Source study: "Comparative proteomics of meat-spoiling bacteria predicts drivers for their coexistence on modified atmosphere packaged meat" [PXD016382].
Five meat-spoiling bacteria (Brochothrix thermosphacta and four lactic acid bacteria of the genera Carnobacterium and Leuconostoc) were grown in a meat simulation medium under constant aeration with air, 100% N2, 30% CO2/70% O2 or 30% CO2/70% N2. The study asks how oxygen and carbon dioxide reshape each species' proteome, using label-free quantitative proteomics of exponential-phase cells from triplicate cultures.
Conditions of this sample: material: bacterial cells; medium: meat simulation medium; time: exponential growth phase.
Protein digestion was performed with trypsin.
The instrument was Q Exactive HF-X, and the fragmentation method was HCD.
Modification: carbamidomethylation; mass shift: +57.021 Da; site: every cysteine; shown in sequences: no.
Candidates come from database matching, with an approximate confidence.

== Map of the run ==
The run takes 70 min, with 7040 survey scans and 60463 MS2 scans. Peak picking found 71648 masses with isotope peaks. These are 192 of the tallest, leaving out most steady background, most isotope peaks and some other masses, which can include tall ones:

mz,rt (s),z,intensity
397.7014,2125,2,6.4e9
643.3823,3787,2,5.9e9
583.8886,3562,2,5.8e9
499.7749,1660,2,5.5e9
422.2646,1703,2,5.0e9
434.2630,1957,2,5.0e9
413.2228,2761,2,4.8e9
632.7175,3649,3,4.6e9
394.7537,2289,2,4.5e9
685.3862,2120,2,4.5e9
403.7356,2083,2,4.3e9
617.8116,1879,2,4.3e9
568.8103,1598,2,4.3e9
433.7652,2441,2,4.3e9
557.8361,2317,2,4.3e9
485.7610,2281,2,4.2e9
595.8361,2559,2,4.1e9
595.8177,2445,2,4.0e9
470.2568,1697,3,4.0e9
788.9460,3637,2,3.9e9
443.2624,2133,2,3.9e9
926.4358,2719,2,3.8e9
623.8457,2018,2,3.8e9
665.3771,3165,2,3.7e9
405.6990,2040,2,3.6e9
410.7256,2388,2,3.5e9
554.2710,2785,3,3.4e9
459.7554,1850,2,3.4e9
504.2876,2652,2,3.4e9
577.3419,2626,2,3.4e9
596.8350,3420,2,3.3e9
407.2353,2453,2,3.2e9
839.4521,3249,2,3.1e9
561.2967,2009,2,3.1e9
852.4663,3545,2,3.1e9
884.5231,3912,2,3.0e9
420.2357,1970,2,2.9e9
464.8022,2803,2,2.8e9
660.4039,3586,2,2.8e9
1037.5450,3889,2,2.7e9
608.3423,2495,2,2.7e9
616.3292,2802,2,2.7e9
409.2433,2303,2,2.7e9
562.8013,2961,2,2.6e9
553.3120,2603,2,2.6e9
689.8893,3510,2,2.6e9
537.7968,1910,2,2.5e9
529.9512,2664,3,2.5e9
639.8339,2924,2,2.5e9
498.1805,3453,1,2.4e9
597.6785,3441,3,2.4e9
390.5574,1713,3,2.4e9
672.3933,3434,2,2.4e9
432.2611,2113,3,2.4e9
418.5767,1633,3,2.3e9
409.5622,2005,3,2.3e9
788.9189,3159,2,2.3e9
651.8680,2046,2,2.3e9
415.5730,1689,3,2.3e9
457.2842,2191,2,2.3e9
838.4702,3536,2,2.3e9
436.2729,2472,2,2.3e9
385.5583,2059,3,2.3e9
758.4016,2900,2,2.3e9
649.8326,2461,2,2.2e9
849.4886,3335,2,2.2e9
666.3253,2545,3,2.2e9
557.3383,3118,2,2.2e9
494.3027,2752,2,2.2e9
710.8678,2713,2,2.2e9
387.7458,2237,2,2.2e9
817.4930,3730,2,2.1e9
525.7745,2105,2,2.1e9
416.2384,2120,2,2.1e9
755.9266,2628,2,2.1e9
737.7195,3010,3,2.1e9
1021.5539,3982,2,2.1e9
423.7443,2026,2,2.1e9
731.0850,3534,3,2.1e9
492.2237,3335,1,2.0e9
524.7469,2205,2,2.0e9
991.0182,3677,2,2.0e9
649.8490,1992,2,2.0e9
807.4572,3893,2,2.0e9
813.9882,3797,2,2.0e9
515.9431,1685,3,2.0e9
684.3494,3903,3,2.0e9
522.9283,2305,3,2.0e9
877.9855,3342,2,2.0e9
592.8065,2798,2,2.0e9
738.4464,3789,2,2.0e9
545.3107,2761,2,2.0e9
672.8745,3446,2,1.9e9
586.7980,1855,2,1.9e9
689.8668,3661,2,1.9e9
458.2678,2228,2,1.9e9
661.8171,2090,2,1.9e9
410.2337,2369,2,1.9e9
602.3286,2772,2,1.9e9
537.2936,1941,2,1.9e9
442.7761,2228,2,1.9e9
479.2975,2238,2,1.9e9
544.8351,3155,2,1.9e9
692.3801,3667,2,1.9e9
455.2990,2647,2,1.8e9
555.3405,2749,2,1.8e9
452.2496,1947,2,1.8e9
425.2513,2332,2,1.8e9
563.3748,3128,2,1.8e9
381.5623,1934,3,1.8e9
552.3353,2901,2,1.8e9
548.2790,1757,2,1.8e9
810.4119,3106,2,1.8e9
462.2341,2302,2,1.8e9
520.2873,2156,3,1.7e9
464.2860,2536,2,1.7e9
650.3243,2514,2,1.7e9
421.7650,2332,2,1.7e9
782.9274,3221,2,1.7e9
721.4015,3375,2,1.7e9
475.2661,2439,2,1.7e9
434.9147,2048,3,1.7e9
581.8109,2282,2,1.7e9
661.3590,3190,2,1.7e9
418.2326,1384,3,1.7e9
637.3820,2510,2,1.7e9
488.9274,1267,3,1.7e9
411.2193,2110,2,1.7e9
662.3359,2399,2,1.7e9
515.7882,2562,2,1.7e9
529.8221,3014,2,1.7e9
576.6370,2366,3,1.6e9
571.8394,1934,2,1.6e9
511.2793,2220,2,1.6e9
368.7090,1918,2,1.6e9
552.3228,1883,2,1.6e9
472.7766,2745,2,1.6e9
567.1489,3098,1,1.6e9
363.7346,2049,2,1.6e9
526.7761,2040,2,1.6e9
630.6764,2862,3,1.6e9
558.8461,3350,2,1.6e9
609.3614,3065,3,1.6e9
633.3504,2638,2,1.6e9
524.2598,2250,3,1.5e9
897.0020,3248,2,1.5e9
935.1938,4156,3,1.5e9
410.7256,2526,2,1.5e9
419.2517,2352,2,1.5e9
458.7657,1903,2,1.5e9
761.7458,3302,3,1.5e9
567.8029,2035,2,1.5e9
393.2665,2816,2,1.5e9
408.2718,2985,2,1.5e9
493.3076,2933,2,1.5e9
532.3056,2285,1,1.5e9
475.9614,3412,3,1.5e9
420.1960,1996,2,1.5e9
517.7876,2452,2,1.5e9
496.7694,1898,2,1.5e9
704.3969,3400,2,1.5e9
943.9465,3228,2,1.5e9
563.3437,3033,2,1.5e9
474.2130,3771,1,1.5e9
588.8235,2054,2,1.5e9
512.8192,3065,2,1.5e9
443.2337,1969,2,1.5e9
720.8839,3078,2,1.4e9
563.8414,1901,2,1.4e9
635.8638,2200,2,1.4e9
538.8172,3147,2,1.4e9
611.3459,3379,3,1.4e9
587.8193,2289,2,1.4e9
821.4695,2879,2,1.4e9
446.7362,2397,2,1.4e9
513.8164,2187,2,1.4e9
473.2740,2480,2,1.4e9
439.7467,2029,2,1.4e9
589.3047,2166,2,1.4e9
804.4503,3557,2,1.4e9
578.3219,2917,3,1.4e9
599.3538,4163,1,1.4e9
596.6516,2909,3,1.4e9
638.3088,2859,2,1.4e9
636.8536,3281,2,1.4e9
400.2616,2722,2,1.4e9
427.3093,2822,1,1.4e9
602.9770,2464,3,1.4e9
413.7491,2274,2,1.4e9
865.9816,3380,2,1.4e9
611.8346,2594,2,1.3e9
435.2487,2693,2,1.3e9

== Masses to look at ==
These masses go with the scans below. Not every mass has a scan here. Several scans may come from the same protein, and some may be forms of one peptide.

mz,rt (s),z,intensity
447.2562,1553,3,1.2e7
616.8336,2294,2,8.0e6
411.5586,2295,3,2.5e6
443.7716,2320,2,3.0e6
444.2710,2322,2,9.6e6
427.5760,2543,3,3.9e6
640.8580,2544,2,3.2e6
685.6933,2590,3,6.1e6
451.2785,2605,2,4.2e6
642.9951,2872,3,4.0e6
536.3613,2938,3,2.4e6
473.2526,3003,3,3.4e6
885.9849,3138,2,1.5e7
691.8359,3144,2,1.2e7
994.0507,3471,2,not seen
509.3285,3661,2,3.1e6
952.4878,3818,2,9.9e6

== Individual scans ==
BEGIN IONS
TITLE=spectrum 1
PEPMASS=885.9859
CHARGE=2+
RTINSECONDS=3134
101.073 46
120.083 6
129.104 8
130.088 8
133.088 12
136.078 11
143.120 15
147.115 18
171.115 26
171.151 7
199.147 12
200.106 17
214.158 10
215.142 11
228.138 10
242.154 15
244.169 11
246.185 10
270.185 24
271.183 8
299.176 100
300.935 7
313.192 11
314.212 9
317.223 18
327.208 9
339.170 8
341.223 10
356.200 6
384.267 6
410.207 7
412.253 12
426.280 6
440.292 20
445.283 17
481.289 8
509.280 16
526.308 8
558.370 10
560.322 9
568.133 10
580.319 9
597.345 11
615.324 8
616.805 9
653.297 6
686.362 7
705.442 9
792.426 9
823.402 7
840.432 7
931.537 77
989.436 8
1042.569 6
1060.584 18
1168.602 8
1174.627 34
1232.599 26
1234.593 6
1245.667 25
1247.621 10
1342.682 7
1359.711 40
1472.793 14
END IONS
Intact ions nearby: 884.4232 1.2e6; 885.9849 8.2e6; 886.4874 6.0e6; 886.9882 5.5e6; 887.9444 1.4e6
Explained peaks: 147.12 y1, 246.19 y2, 317.22 y3, 445.28 y4, 558.37 y5, 705.44 y6, 931.54 y8, 1060.58 y9, 1174.63 y10, 1245.67 y11, 1359.71 y12, 1472.79 y13, 171.12 b2, 299.18 b3, 526.31 b5, 597.35 b6, 840.43 b8, 129.10 y1-H2O, 130.09 y1-NH3, 1042.57 y9-H2O, 1342.68 y12-NH3, 792.43 y14-NH3++, 509.28 b5-NH3, 580.32 b6-NH3, 823.40 b8-NH3, 143.12 a2, 271.18 a3, 200.11 internal-AQ, 214.16 internal-QL-CO, 228.14 internal-LN, 242.15 internal-QL, 313.19 internal-AQL, 356.20 internal-QLN, 615.32 internal-PEFLQ, 686.36 internal-PEFLQA, 101.07 Imm-Q, 120.08 Imm-F
Candidate peptides:
1. VAQLNANEPEFLQAVK, 99%
Source protein: Glutamate dehydrogenase (gdhA, A0A1D2LUZ6)

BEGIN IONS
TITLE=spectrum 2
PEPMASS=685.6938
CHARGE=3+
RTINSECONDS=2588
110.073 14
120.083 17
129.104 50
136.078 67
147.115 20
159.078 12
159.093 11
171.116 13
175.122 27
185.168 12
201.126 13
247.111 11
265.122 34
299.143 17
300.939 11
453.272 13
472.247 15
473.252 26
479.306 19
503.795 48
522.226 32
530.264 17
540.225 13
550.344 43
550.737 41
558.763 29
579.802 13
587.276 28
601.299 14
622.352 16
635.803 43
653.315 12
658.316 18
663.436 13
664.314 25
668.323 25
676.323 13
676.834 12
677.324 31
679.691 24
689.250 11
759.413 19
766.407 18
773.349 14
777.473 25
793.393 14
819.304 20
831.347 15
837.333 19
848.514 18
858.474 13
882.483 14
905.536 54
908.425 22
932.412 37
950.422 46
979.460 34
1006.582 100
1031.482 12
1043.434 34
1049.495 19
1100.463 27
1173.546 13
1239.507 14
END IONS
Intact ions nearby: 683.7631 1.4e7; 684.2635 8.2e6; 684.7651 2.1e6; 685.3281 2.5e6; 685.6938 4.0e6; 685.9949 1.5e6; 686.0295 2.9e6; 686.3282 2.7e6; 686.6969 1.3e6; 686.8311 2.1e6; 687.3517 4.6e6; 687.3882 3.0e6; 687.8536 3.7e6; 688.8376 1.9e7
Explained peaks: 147.12 y1, 479.31 y4, 550.34 y5, 663.44 y6, 777.47 y7, 848.51 y8, 905.54 y9, 453.27 y9++, 1006.58 y10, 503.80 y10++, 837.33 b7, 950.42 b8, 1049.50 b9, 129.10 y1-H2O, 932.41 b8-H2O, 1031.48 b9-H2O, 265.12 a2, 679.69 p-H2O+++, 159.08 internal-TG, 201.13 internal-VT, 120.08 Imm-F, 136.08 Imm-Y
Candidate peptides:
1. EYGKEDDLVTGANIAGFKK, 99%
Source protein: Glutamate dehydrogenase (gdhA, A0A1D2LUZ6)

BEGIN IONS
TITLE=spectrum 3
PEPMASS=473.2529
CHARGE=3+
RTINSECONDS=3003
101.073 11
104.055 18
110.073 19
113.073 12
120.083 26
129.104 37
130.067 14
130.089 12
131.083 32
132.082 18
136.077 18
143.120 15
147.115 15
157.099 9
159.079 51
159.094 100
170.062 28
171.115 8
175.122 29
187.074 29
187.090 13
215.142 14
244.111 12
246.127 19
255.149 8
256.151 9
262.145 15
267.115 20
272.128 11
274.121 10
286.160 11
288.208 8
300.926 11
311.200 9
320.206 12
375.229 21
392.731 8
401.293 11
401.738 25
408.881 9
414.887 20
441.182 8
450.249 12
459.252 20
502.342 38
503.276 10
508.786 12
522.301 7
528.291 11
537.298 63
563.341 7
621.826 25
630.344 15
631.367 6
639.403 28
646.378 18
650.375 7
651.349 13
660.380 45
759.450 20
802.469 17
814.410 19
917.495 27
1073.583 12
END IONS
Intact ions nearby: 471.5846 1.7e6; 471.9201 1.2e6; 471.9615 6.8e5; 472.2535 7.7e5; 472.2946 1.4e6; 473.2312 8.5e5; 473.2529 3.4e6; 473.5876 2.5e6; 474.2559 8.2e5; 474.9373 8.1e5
Explained peaks: 175.12 y1, 288.21 y2, 401.29 y3, 502.34 y4, 639.40 y5, 320.21 y5++, 802.47 y6, 401.74 y6++, 917.50 y7, 459.25 y7++, 508.79 y8++, 1073.58 y9, 537.30 y9++, 630.34 y10++, 159.08 b2, 311.20 y5-H2O++, 392.73 y6-H2O++, 450.25 y7-H2O++, 528.29 y9-H2O++, 621.83 y10-NH3++, 131.08 a2, 129.10 internal-GV-CO, 157.10 internal-GV, 215.14 internal-TI, 244.11 internal-WG, 246.13 internal-SW-CO, 272.13 internal-GVD, 274.12 internal-SW, 110.07 Imm-H, 136.08 Imm-Y, 159.09 Imm-W
Candidate peptides:
1. ASWGVDYHTILR, 99%
Source protein: Epoxyqueuosine reductase (queG, A0A1D2KBD5)

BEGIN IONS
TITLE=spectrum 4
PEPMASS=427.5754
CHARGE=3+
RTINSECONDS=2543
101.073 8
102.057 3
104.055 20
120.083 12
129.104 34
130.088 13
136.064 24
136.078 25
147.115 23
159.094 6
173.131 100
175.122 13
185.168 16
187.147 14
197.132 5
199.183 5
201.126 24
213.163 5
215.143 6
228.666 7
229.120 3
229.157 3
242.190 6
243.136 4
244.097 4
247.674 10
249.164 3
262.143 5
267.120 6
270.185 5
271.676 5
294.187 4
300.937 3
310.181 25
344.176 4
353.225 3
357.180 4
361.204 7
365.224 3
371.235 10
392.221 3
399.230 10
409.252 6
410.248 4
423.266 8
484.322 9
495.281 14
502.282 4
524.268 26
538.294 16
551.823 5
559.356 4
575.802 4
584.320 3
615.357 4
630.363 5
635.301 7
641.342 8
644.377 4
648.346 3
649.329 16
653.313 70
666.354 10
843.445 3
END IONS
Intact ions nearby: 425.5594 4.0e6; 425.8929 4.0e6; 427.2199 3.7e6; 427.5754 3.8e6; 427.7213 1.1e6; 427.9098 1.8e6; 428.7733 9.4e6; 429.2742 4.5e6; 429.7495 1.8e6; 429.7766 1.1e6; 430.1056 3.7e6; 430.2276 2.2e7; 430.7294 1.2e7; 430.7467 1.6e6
Explained peaks: 147.12 y1, 310.18 y2, 423.27 y3, 538.29 y4, 666.35 y5, 584.32 y9++, 242.19 b2, 371.24 b3, 484.32 b4, 615.36 b5, 129.10 y1-H2O, 130.09 y1-NH3, 648.35 y5-H2O, 649.33 y5-NH3, 575.80 y9-NH3++, 353.23 b3-H2O, 357.18 internal-QDI, 101.07 Imm-Q, 102.06 Imm-E, 104.06 Imm-M, 136.08 Imm-Y
Candidate peptides:
1. LKEIMQDIYK, 99%
Source protein: Glutamate dehydrogenase (gdhA, A0A1D2LUZ6)

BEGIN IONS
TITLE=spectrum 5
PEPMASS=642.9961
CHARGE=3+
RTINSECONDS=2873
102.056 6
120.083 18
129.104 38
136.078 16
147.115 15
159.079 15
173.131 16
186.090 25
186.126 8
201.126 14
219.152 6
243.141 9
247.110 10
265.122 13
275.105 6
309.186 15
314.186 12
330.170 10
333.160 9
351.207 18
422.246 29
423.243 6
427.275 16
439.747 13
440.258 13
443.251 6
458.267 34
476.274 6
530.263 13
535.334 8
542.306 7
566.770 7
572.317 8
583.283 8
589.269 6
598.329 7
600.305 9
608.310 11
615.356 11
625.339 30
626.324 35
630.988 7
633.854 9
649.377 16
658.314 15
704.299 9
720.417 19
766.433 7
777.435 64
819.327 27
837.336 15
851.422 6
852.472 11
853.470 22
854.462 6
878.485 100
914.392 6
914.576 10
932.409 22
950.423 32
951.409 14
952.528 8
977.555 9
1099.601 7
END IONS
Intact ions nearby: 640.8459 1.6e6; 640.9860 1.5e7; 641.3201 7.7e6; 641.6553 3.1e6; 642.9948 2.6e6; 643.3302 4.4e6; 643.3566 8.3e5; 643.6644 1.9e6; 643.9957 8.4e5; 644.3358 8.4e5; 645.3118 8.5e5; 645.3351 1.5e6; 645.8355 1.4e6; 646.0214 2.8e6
Compared with scan 2, this peptide measures about 128.09 Da lighter. Recurring here: that scan's b7, b8 and y1. Shifted by that mass: scan 2's y4 to 351.21 (y3 here), y5 to 422.25 (y4 here), y6 to 535.33 (y5 here), y7 to 649.38 (y6 here), y8 to 720.42 (y7 here).
Explained peaks: 147.12 y1, 351.21 y3, 422.25 y4, 535.33 y5, 649.38 y6, 720.42 y7, 777.44 y8, 878.49 y9, 439.75 y9++, 977.56 y10, 837.34 b7, 950.42 b8, 129.10 y1-H2O, 275.11 b2-H2O, 589.27 b5-H2O, 704.30 b6-H2O, 819.33 b7-H2O, 932.41 b8-H2O, 566.77 b10-H2O++, 102.06 a1, 265.12 a2, 159.08 internal-TG, 173.13 internal-VT-CO, 186.09 internal-AN, 186.13 internal-GK, 201.13 internal-VT, 120.08 Imm-F, 136.08 Imm-Y
Candidate peptides:
1. EYGKEDDLVTGANIAGFK, 99%
Source protein: Glutamate dehydrogenase (gdhA, A0A1D2LUZ6)

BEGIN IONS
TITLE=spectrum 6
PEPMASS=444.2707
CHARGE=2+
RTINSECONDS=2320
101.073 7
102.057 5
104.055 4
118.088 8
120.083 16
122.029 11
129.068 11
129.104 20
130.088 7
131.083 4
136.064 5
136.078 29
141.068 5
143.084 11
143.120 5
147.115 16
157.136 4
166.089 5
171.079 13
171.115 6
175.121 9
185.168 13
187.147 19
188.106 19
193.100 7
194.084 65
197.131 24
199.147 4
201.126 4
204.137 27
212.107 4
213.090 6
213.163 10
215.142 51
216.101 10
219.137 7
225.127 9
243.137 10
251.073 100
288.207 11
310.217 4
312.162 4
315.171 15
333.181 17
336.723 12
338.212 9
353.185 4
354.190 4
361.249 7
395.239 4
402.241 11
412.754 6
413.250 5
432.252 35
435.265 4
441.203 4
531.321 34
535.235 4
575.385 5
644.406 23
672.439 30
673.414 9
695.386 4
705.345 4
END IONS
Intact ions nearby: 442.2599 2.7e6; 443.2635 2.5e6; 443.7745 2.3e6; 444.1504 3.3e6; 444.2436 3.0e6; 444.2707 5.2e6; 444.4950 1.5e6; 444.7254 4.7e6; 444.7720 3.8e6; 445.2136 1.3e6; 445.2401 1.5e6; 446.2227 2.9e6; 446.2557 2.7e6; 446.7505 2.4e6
Explained peaks: 147.12 y1, 204.14 y2, 333.18 y3, 432.25 y4, 531.32 y5, 644.41 y6, 243.14 b2, 129.10 y1-H2O, 130.09 y1-NH3, 315.17 y3-H2O, 225.13 b2-H2O, 338.21 b3-H2O, 102.06 a1, 215.14 a2
Candidate peptides:
1. EIIVVEGK via the M+1 peak, 90%
Source protein: Ribonuclease M5 (rnmV, A0A1D2L0G5)

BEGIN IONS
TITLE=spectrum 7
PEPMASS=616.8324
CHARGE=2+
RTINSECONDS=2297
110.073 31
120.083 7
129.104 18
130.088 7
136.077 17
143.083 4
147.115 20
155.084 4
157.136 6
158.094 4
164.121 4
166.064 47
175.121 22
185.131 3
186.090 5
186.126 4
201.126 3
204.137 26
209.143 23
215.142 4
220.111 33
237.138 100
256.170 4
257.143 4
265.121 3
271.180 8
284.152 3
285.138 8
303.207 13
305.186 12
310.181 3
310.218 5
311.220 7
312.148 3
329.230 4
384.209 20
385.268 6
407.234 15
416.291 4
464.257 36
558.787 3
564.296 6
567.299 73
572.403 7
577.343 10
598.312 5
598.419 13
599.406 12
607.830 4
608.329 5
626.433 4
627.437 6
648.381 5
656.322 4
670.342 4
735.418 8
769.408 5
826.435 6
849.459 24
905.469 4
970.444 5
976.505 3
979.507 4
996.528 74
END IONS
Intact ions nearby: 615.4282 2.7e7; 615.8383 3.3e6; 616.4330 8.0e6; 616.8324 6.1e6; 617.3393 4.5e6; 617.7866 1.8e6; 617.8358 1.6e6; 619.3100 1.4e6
Explained peaks: 147.12 y1, 310.18 y2, 407.23 y3, 464.26 y4, 577.34 y5, 648.38 y6, 735.42 y7, 849.46 y8, 996.53 y9, 567.30 y10++, 237.14 b2, 384.21 b3, 656.32 b6, 769.41 b7, 826.44 b8, 129.10 y1-H2O, 130.09 y1-NH3, 979.51 y9-NH3, 558.79 y10-NH3++, 905.47 b9-H2O, 209.14 a2, 607.83 p-H2O++, 155.08 internal-GP, 157.14 internal-AI-CO, 185.13 internal-AI, 257.14 internal-HF-CO, 285.14 internal-HF, 110.07 Imm-H, 120.08 Imm-F, 136.08 Imm-Y, 608.33 p-H2O++ M+1
Candidate peptides:
1. VHFNSAIGPYK, 99%
Source protein: Glutamate dehydrogenase (gdhA, A0A1D2LUZ6)

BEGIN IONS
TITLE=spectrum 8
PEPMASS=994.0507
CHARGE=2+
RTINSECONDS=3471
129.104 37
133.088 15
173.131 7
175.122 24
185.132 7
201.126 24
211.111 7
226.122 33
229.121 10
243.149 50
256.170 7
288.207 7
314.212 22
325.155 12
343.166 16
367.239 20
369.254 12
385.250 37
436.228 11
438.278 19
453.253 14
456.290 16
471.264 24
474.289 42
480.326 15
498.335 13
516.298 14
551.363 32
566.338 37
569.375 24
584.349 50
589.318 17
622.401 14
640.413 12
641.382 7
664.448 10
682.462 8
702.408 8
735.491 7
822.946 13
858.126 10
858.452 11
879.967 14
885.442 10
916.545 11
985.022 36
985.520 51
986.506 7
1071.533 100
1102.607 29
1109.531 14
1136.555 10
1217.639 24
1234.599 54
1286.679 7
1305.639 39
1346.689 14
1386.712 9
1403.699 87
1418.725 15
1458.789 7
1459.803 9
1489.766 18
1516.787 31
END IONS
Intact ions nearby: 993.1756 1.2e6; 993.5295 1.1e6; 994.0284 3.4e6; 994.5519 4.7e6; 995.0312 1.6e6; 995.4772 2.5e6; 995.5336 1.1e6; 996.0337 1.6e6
Explained peaks: 175.12 y1, 288.21 y2, 516.30 y4, 1071.53 y9, 1234.60 y10, 1305.64 y11, 1418.73 y12, 1489.77 y13, 201.13 b2, 314.21 b3, 385.25 b4, 498.34 b5, 569.38 b6, 682.46 b7, 367.24 b4-H2O, 480.33 b5-H2O, 551.36 b6-H2O, 664.45 b7-H2O, 735.49 b8-H2O, 173.13 a2, 185.13 internal-IA, 256.17 internal-AIA, 369.25 internal-IAIA
Candidate peptides:
1. SIIAIALAYPNQTDNNLR, 99%
Source protein: Epoxyqueuosine reductase (queG, A0A1D2KBD5)

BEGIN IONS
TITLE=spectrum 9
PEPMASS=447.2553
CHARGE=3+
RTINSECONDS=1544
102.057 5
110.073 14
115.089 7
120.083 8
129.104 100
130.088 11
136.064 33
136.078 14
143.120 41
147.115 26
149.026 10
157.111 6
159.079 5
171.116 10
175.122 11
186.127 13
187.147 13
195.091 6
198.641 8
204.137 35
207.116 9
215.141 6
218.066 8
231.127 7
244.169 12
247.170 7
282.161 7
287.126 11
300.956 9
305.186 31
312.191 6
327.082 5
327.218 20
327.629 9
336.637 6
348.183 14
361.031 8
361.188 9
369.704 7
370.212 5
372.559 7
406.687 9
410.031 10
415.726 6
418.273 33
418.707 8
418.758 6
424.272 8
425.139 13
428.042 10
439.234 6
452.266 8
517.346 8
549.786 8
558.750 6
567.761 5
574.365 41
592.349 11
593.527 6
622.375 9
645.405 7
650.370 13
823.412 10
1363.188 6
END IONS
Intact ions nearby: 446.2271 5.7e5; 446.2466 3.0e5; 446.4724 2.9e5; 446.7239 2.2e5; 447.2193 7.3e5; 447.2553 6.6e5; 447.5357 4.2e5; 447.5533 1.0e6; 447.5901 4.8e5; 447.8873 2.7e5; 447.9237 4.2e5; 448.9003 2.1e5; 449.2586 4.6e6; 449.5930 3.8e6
Explained peaks: 147.12 y1, 204.14 y2, 305.19 y3, 418.27 y4, 517.35 y5, 574.37 y6, 645.41 y7, 549.79 y11++, 348.18 b6++, 823.41 b8, 129.10 y1-H2O, 130.09 y1-NH3, 186.13 y2-H2O, 110.07 Imm-H
Candidate peptides:
1. LKHSNDAGVLTGK, 99%
Source protein: Glutamate dehydrogenase (gdhA, A0A1D2LUZ6)

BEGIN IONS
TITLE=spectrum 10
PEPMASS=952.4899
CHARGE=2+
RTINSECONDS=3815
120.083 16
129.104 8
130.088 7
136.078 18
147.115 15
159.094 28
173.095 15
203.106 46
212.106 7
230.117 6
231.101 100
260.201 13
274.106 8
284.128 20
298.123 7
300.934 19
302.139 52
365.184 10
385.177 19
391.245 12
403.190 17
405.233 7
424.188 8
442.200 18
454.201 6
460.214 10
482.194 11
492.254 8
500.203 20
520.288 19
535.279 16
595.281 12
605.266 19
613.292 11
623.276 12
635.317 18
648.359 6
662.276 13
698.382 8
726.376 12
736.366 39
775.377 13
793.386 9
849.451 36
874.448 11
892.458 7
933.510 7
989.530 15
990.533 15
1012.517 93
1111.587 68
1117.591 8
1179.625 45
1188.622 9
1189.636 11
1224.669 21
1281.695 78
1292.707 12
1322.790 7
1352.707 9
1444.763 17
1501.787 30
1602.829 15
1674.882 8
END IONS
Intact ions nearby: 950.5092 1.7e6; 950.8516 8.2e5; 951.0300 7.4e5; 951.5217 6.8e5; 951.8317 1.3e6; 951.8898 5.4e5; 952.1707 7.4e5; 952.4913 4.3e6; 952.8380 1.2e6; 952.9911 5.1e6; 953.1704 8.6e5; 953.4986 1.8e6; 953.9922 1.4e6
Explained peaks: 147.12 y1, 260.20 y2, 391.25 y3, 520.29 y4, 635.32 y5, 736.37 y6, 849.45 y7, 1012.52 y8, 1111.59 y9, 1224.67 y10, 1281.70 y11, 1444.76 y12, 1501.79 y13, 1602.83 y14, 231.10 b2, 302.14 b3, 403.19 b4, 460.21 b5, 623.28 b6, 793.39 b8, 892.46 b9, 129.10 y1-H2O, 130.09 y1-NH3, 284.13 b3-H2O, 385.18 b4-H2O, 442.20 b5-H2O, 605.27 b6-H2O, 775.38 b8-H2O, 874.45 b9-H2O, 203.11 a2, 595.28 a6, 173.10 internal-AT, 212.11 internal-ATG-H2O, 230.12 internal-ATG, 136.08 Imm-Y
Candidate peptides:
1. TEATGYGLVYLTDEMLK, 99%
Source protein: Glutamate dehydrogenase (gdhA, A0A1D2LUZ6)

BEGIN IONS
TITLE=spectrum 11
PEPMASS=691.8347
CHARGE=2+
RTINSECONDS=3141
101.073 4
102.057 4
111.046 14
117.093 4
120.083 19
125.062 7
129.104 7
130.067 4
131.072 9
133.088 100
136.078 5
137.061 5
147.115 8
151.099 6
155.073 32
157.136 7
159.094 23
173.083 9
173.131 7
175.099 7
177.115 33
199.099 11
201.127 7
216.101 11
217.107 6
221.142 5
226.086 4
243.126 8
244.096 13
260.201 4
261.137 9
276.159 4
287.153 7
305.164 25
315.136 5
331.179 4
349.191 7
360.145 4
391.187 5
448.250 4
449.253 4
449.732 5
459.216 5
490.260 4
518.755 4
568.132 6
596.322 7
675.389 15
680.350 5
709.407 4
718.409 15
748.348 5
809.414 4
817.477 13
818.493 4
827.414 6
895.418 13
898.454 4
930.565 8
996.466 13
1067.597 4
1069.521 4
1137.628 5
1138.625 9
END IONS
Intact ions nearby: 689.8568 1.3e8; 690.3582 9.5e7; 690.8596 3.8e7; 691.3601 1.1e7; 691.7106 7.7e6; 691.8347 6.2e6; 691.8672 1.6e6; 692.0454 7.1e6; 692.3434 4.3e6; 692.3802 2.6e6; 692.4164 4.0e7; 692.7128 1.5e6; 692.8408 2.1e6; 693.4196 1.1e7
Explained peaks: 147.12 y1, 276.16 y2, 391.19 y3, 490.26 y4, 748.35 y6, 895.42 y7, 996.47 y8, 201.13 b2, 129.10 y1-H2O, 173.13 a2, 102.06 Imm-E, 120.08 Imm-F, 159.09 Imm-W
Candidate peptides:
1. LSWTFEEVDEK, 99%
Source protein: Glutamate dehydrogenase (gdhA, A0A1D2LUZ6)
Probably co-isolated: VVHGGETFASSALVTEEVLK [z=3] - 260.20 y2, 680.35 b7, 718.41 y6, 817.48 y7, 827.41 b8, 898.45 b9, 930.57 y8

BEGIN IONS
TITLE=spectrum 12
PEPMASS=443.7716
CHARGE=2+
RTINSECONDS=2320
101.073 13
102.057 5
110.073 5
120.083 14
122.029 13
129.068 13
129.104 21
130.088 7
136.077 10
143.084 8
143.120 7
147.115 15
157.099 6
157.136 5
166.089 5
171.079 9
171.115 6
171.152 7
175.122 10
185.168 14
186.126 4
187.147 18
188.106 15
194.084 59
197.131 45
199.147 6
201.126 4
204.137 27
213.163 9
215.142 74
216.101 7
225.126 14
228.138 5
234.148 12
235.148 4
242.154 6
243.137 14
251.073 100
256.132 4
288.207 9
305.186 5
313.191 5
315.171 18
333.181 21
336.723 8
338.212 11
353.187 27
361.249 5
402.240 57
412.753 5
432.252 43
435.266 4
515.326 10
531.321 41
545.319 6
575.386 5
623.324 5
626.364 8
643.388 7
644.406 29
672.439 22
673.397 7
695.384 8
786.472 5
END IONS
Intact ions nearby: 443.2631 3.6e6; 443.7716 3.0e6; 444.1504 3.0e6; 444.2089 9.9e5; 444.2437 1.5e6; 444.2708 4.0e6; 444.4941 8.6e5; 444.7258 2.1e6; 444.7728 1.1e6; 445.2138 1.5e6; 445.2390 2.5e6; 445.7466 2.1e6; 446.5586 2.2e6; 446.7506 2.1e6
Explained peaks: 147.12 y1, 204.14 y2, 333.18 y3, 432.25 y4, 531.32 y5, 644.41 y6, 243.14 b2, 129.10 y1-H2O, 130.09 y1-NH3, 186.13 y2-H2O, 315.17 y3-H2O, 225.13 b2-H2O, 338.21 b3-H2O, 102.06 a1, 215.14 a2
Candidate peptides:
1. EIIVVEGK, 99%
Source protein: Ribonuclease M5 (rnmV, A0A1D2L0G5)

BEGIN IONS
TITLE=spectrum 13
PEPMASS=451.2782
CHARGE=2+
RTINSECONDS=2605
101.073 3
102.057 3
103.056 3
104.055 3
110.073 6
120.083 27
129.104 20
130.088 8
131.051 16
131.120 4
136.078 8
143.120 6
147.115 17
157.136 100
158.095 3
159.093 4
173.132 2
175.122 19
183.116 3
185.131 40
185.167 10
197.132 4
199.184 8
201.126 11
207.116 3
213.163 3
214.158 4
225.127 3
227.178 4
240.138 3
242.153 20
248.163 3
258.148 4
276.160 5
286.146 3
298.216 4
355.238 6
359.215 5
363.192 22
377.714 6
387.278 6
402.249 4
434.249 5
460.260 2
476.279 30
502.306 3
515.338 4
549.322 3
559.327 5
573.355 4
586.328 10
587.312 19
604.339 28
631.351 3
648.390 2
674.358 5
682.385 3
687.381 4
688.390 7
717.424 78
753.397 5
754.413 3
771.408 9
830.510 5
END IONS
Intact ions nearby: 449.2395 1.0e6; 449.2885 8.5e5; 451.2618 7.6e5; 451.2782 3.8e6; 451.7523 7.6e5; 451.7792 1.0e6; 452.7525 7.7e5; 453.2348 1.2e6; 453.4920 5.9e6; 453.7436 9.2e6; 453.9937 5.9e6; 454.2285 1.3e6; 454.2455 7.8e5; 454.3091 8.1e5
Explained peaks: 147.12 y1, 276.16 y2, 363.19 y3, 476.28 y4, 604.34 y5, 717.42 y6, 359.22 y6++, 830.51 y7, 185.13 b2, 298.22 b3, 129.10 y1-H2O, 130.09 y1-NH3, 258.15 y2-H2O, 586.33 y5-H2O, 587.31 y5-NH3, 157.14 a2, 173.13 internal-LS-CO, 183.12 internal-LS-H2O, 199.18 internal-LL-CO, 201.13 internal-LS, 214.16 internal-LQ-CO, 227.18 internal-LL, 242.15 internal-LQ, 355.24 internal-LLQ, 101.07 Imm-Q, 102.06 Imm-E
Candidate peptides:
1. ALLQLSEK, 99%
Source protein: Epoxyqueuosine reductase (queG, A0A1D2KBD5)

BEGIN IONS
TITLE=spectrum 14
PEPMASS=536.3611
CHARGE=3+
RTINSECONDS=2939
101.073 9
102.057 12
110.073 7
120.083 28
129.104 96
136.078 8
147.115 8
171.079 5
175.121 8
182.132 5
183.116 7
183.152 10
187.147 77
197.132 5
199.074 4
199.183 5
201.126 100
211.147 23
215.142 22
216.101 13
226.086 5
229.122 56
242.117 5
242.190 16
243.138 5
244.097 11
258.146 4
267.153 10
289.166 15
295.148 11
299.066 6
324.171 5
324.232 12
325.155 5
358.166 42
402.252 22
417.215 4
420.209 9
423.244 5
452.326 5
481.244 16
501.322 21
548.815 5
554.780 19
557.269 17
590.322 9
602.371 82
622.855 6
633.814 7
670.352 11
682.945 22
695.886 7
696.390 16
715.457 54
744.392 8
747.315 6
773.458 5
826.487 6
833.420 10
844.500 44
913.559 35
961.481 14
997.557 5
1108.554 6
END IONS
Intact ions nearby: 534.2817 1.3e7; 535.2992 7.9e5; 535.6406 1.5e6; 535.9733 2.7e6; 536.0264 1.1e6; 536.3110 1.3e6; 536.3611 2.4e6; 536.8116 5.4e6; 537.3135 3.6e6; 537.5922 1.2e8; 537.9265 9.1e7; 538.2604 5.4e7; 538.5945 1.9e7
Explained peaks: 175.12 y1, 289.17 y2, 913.56 y8, 682.95 y12++, 242.19 b2, 452.33 b4
Candidate peptides:
1. IKPLLKPLLTISNR via the M+1 peak, 75%
2. none of these, 25%
Source protein: Epoxyqueuosine reductase (queG, A0A1D2KBD5), if the peptide is right

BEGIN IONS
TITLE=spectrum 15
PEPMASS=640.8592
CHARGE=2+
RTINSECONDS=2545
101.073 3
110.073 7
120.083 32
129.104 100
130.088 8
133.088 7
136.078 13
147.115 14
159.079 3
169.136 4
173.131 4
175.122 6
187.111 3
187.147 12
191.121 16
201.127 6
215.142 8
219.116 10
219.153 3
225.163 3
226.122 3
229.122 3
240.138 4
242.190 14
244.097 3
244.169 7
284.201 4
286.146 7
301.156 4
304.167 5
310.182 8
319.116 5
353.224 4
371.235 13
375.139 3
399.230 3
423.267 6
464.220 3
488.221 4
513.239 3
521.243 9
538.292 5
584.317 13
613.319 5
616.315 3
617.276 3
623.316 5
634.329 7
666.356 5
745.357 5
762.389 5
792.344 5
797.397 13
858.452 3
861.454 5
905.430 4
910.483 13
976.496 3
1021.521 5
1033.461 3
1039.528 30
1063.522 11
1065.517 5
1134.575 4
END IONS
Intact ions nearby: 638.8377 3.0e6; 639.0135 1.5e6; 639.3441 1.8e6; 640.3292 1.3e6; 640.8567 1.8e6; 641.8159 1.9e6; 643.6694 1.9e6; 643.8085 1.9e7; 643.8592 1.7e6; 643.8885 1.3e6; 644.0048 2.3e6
The same neutral mass as scan 4, in a different charge state and at about the same time. Recurring here: scan 4's b2, b3, y1, y2, y3, y4, y5 and y9++.
Explained peaks: 147.12 y1, 310.18 y2, 423.27 y3, 538.29 y4, 666.36 y5, 797.40 y6, 910.48 y7, 1039.53 y8, 584.32 y9++, 242.19 b2, 371.24 b3, 858.45 b7, 129.10 y1-H2O, 130.09 y1-NH3, 1021.52 y8-H2O, 225.16 b2-NH3, 353.22 b3-H2O, 375.14 internal-MQD, 488.22 internal-IMQD, 101.07 Imm-Q, 136.08 Imm-Y
Candidate peptides:
1. LKEIMQDIYK, 99%
Source protein: Glutamate dehydrogenase (gdhA, A0A1D2LUZ6)

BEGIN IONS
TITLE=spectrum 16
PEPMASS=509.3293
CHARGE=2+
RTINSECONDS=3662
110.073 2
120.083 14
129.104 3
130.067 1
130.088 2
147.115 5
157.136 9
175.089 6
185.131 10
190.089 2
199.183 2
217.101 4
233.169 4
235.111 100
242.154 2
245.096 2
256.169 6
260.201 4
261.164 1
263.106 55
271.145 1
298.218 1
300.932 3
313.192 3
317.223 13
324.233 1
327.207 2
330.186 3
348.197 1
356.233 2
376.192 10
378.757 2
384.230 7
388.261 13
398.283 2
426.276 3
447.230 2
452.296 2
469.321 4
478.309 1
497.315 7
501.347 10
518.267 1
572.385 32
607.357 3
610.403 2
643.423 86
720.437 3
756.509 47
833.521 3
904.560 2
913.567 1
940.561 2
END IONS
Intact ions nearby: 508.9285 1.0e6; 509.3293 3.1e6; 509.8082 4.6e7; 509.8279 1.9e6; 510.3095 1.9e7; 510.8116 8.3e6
Explained peaks: 147.12 y1, 260.20 y2, 478.31 y4, 607.36 y5, 720.44 y6, 833.52 y7, 904.56 y8, 185.13 b2, 298.22 b3, 129.10 y1-H2O, 130.09 y1-NH3, 157.14 a2, 120.08 Imm-F
Candidate peptides:
1. LALIEAFIK, 90%
Source protein: Epoxyqueuosine reductase (queG, A0A1D2KBD5)
Probably co-isolated: DFIAALAGLK [z=2] - 263.11 b2, 317.22 y3, 376.19 b3, 388.26 y4, 447.23 b4, 501.35 y5, 518.27 b5, 572.39 y6, 643.42 y7, 756.51 y8

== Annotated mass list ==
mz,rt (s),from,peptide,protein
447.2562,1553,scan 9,LKHSNDAGVLTGK,gdhA
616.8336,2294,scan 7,VHFNSAIGPYK,gdhA
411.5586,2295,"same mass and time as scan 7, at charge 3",VHFNSAIGPYK,gdhA
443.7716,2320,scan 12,EIIVVEGK,rnmV
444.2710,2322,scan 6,EIIVVEGK via the M+1 peak,rnmV
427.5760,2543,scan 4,LKEIMQDIYK,gdhA
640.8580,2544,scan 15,LKEIMQDIYK,gdhA
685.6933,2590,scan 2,EYGKEDDLVTGANIAGFKK,gdhA
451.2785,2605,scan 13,ALLQLSEK,queG
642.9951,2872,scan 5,EYGKEDDLVTGANIAGFK,gdhA
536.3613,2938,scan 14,IKPLLKPLLTISNR via the M+1 peak (uncertain),"queG, if the peptide is right"
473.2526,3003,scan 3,ASWGVDYHTILR,queG
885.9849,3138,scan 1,VAQLNANEPEFLQAVK,gdhA
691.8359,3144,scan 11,LSWTFEEVDEK,gdhA
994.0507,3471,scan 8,SIIAIALAYPNQTDNNLR,queG
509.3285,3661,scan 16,LALIEAFIK,queG
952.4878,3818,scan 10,TEATGYGLVYLTDEMLK,gdhA

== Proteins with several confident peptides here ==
- Scans 1, 2, 4, 5, 7, 9, 10, 11 and 15: 8 peptides of Glutamate dehydrogenase (gdhA, A0A1D2LUZ6). These scans cover residues 17-32, 85-95, 189-201, 212-228, 394-414 and 422-440 of its 451 residues.
- Scans 3, 8, 13 and 16: 4 peptides of Epoxyqueuosine reductase (queG, A0A1D2KBD5). These scans cover residues 69-86, 99-110, 113-121 and 371-378 of its 382 residues. Scan 14 may belong here too.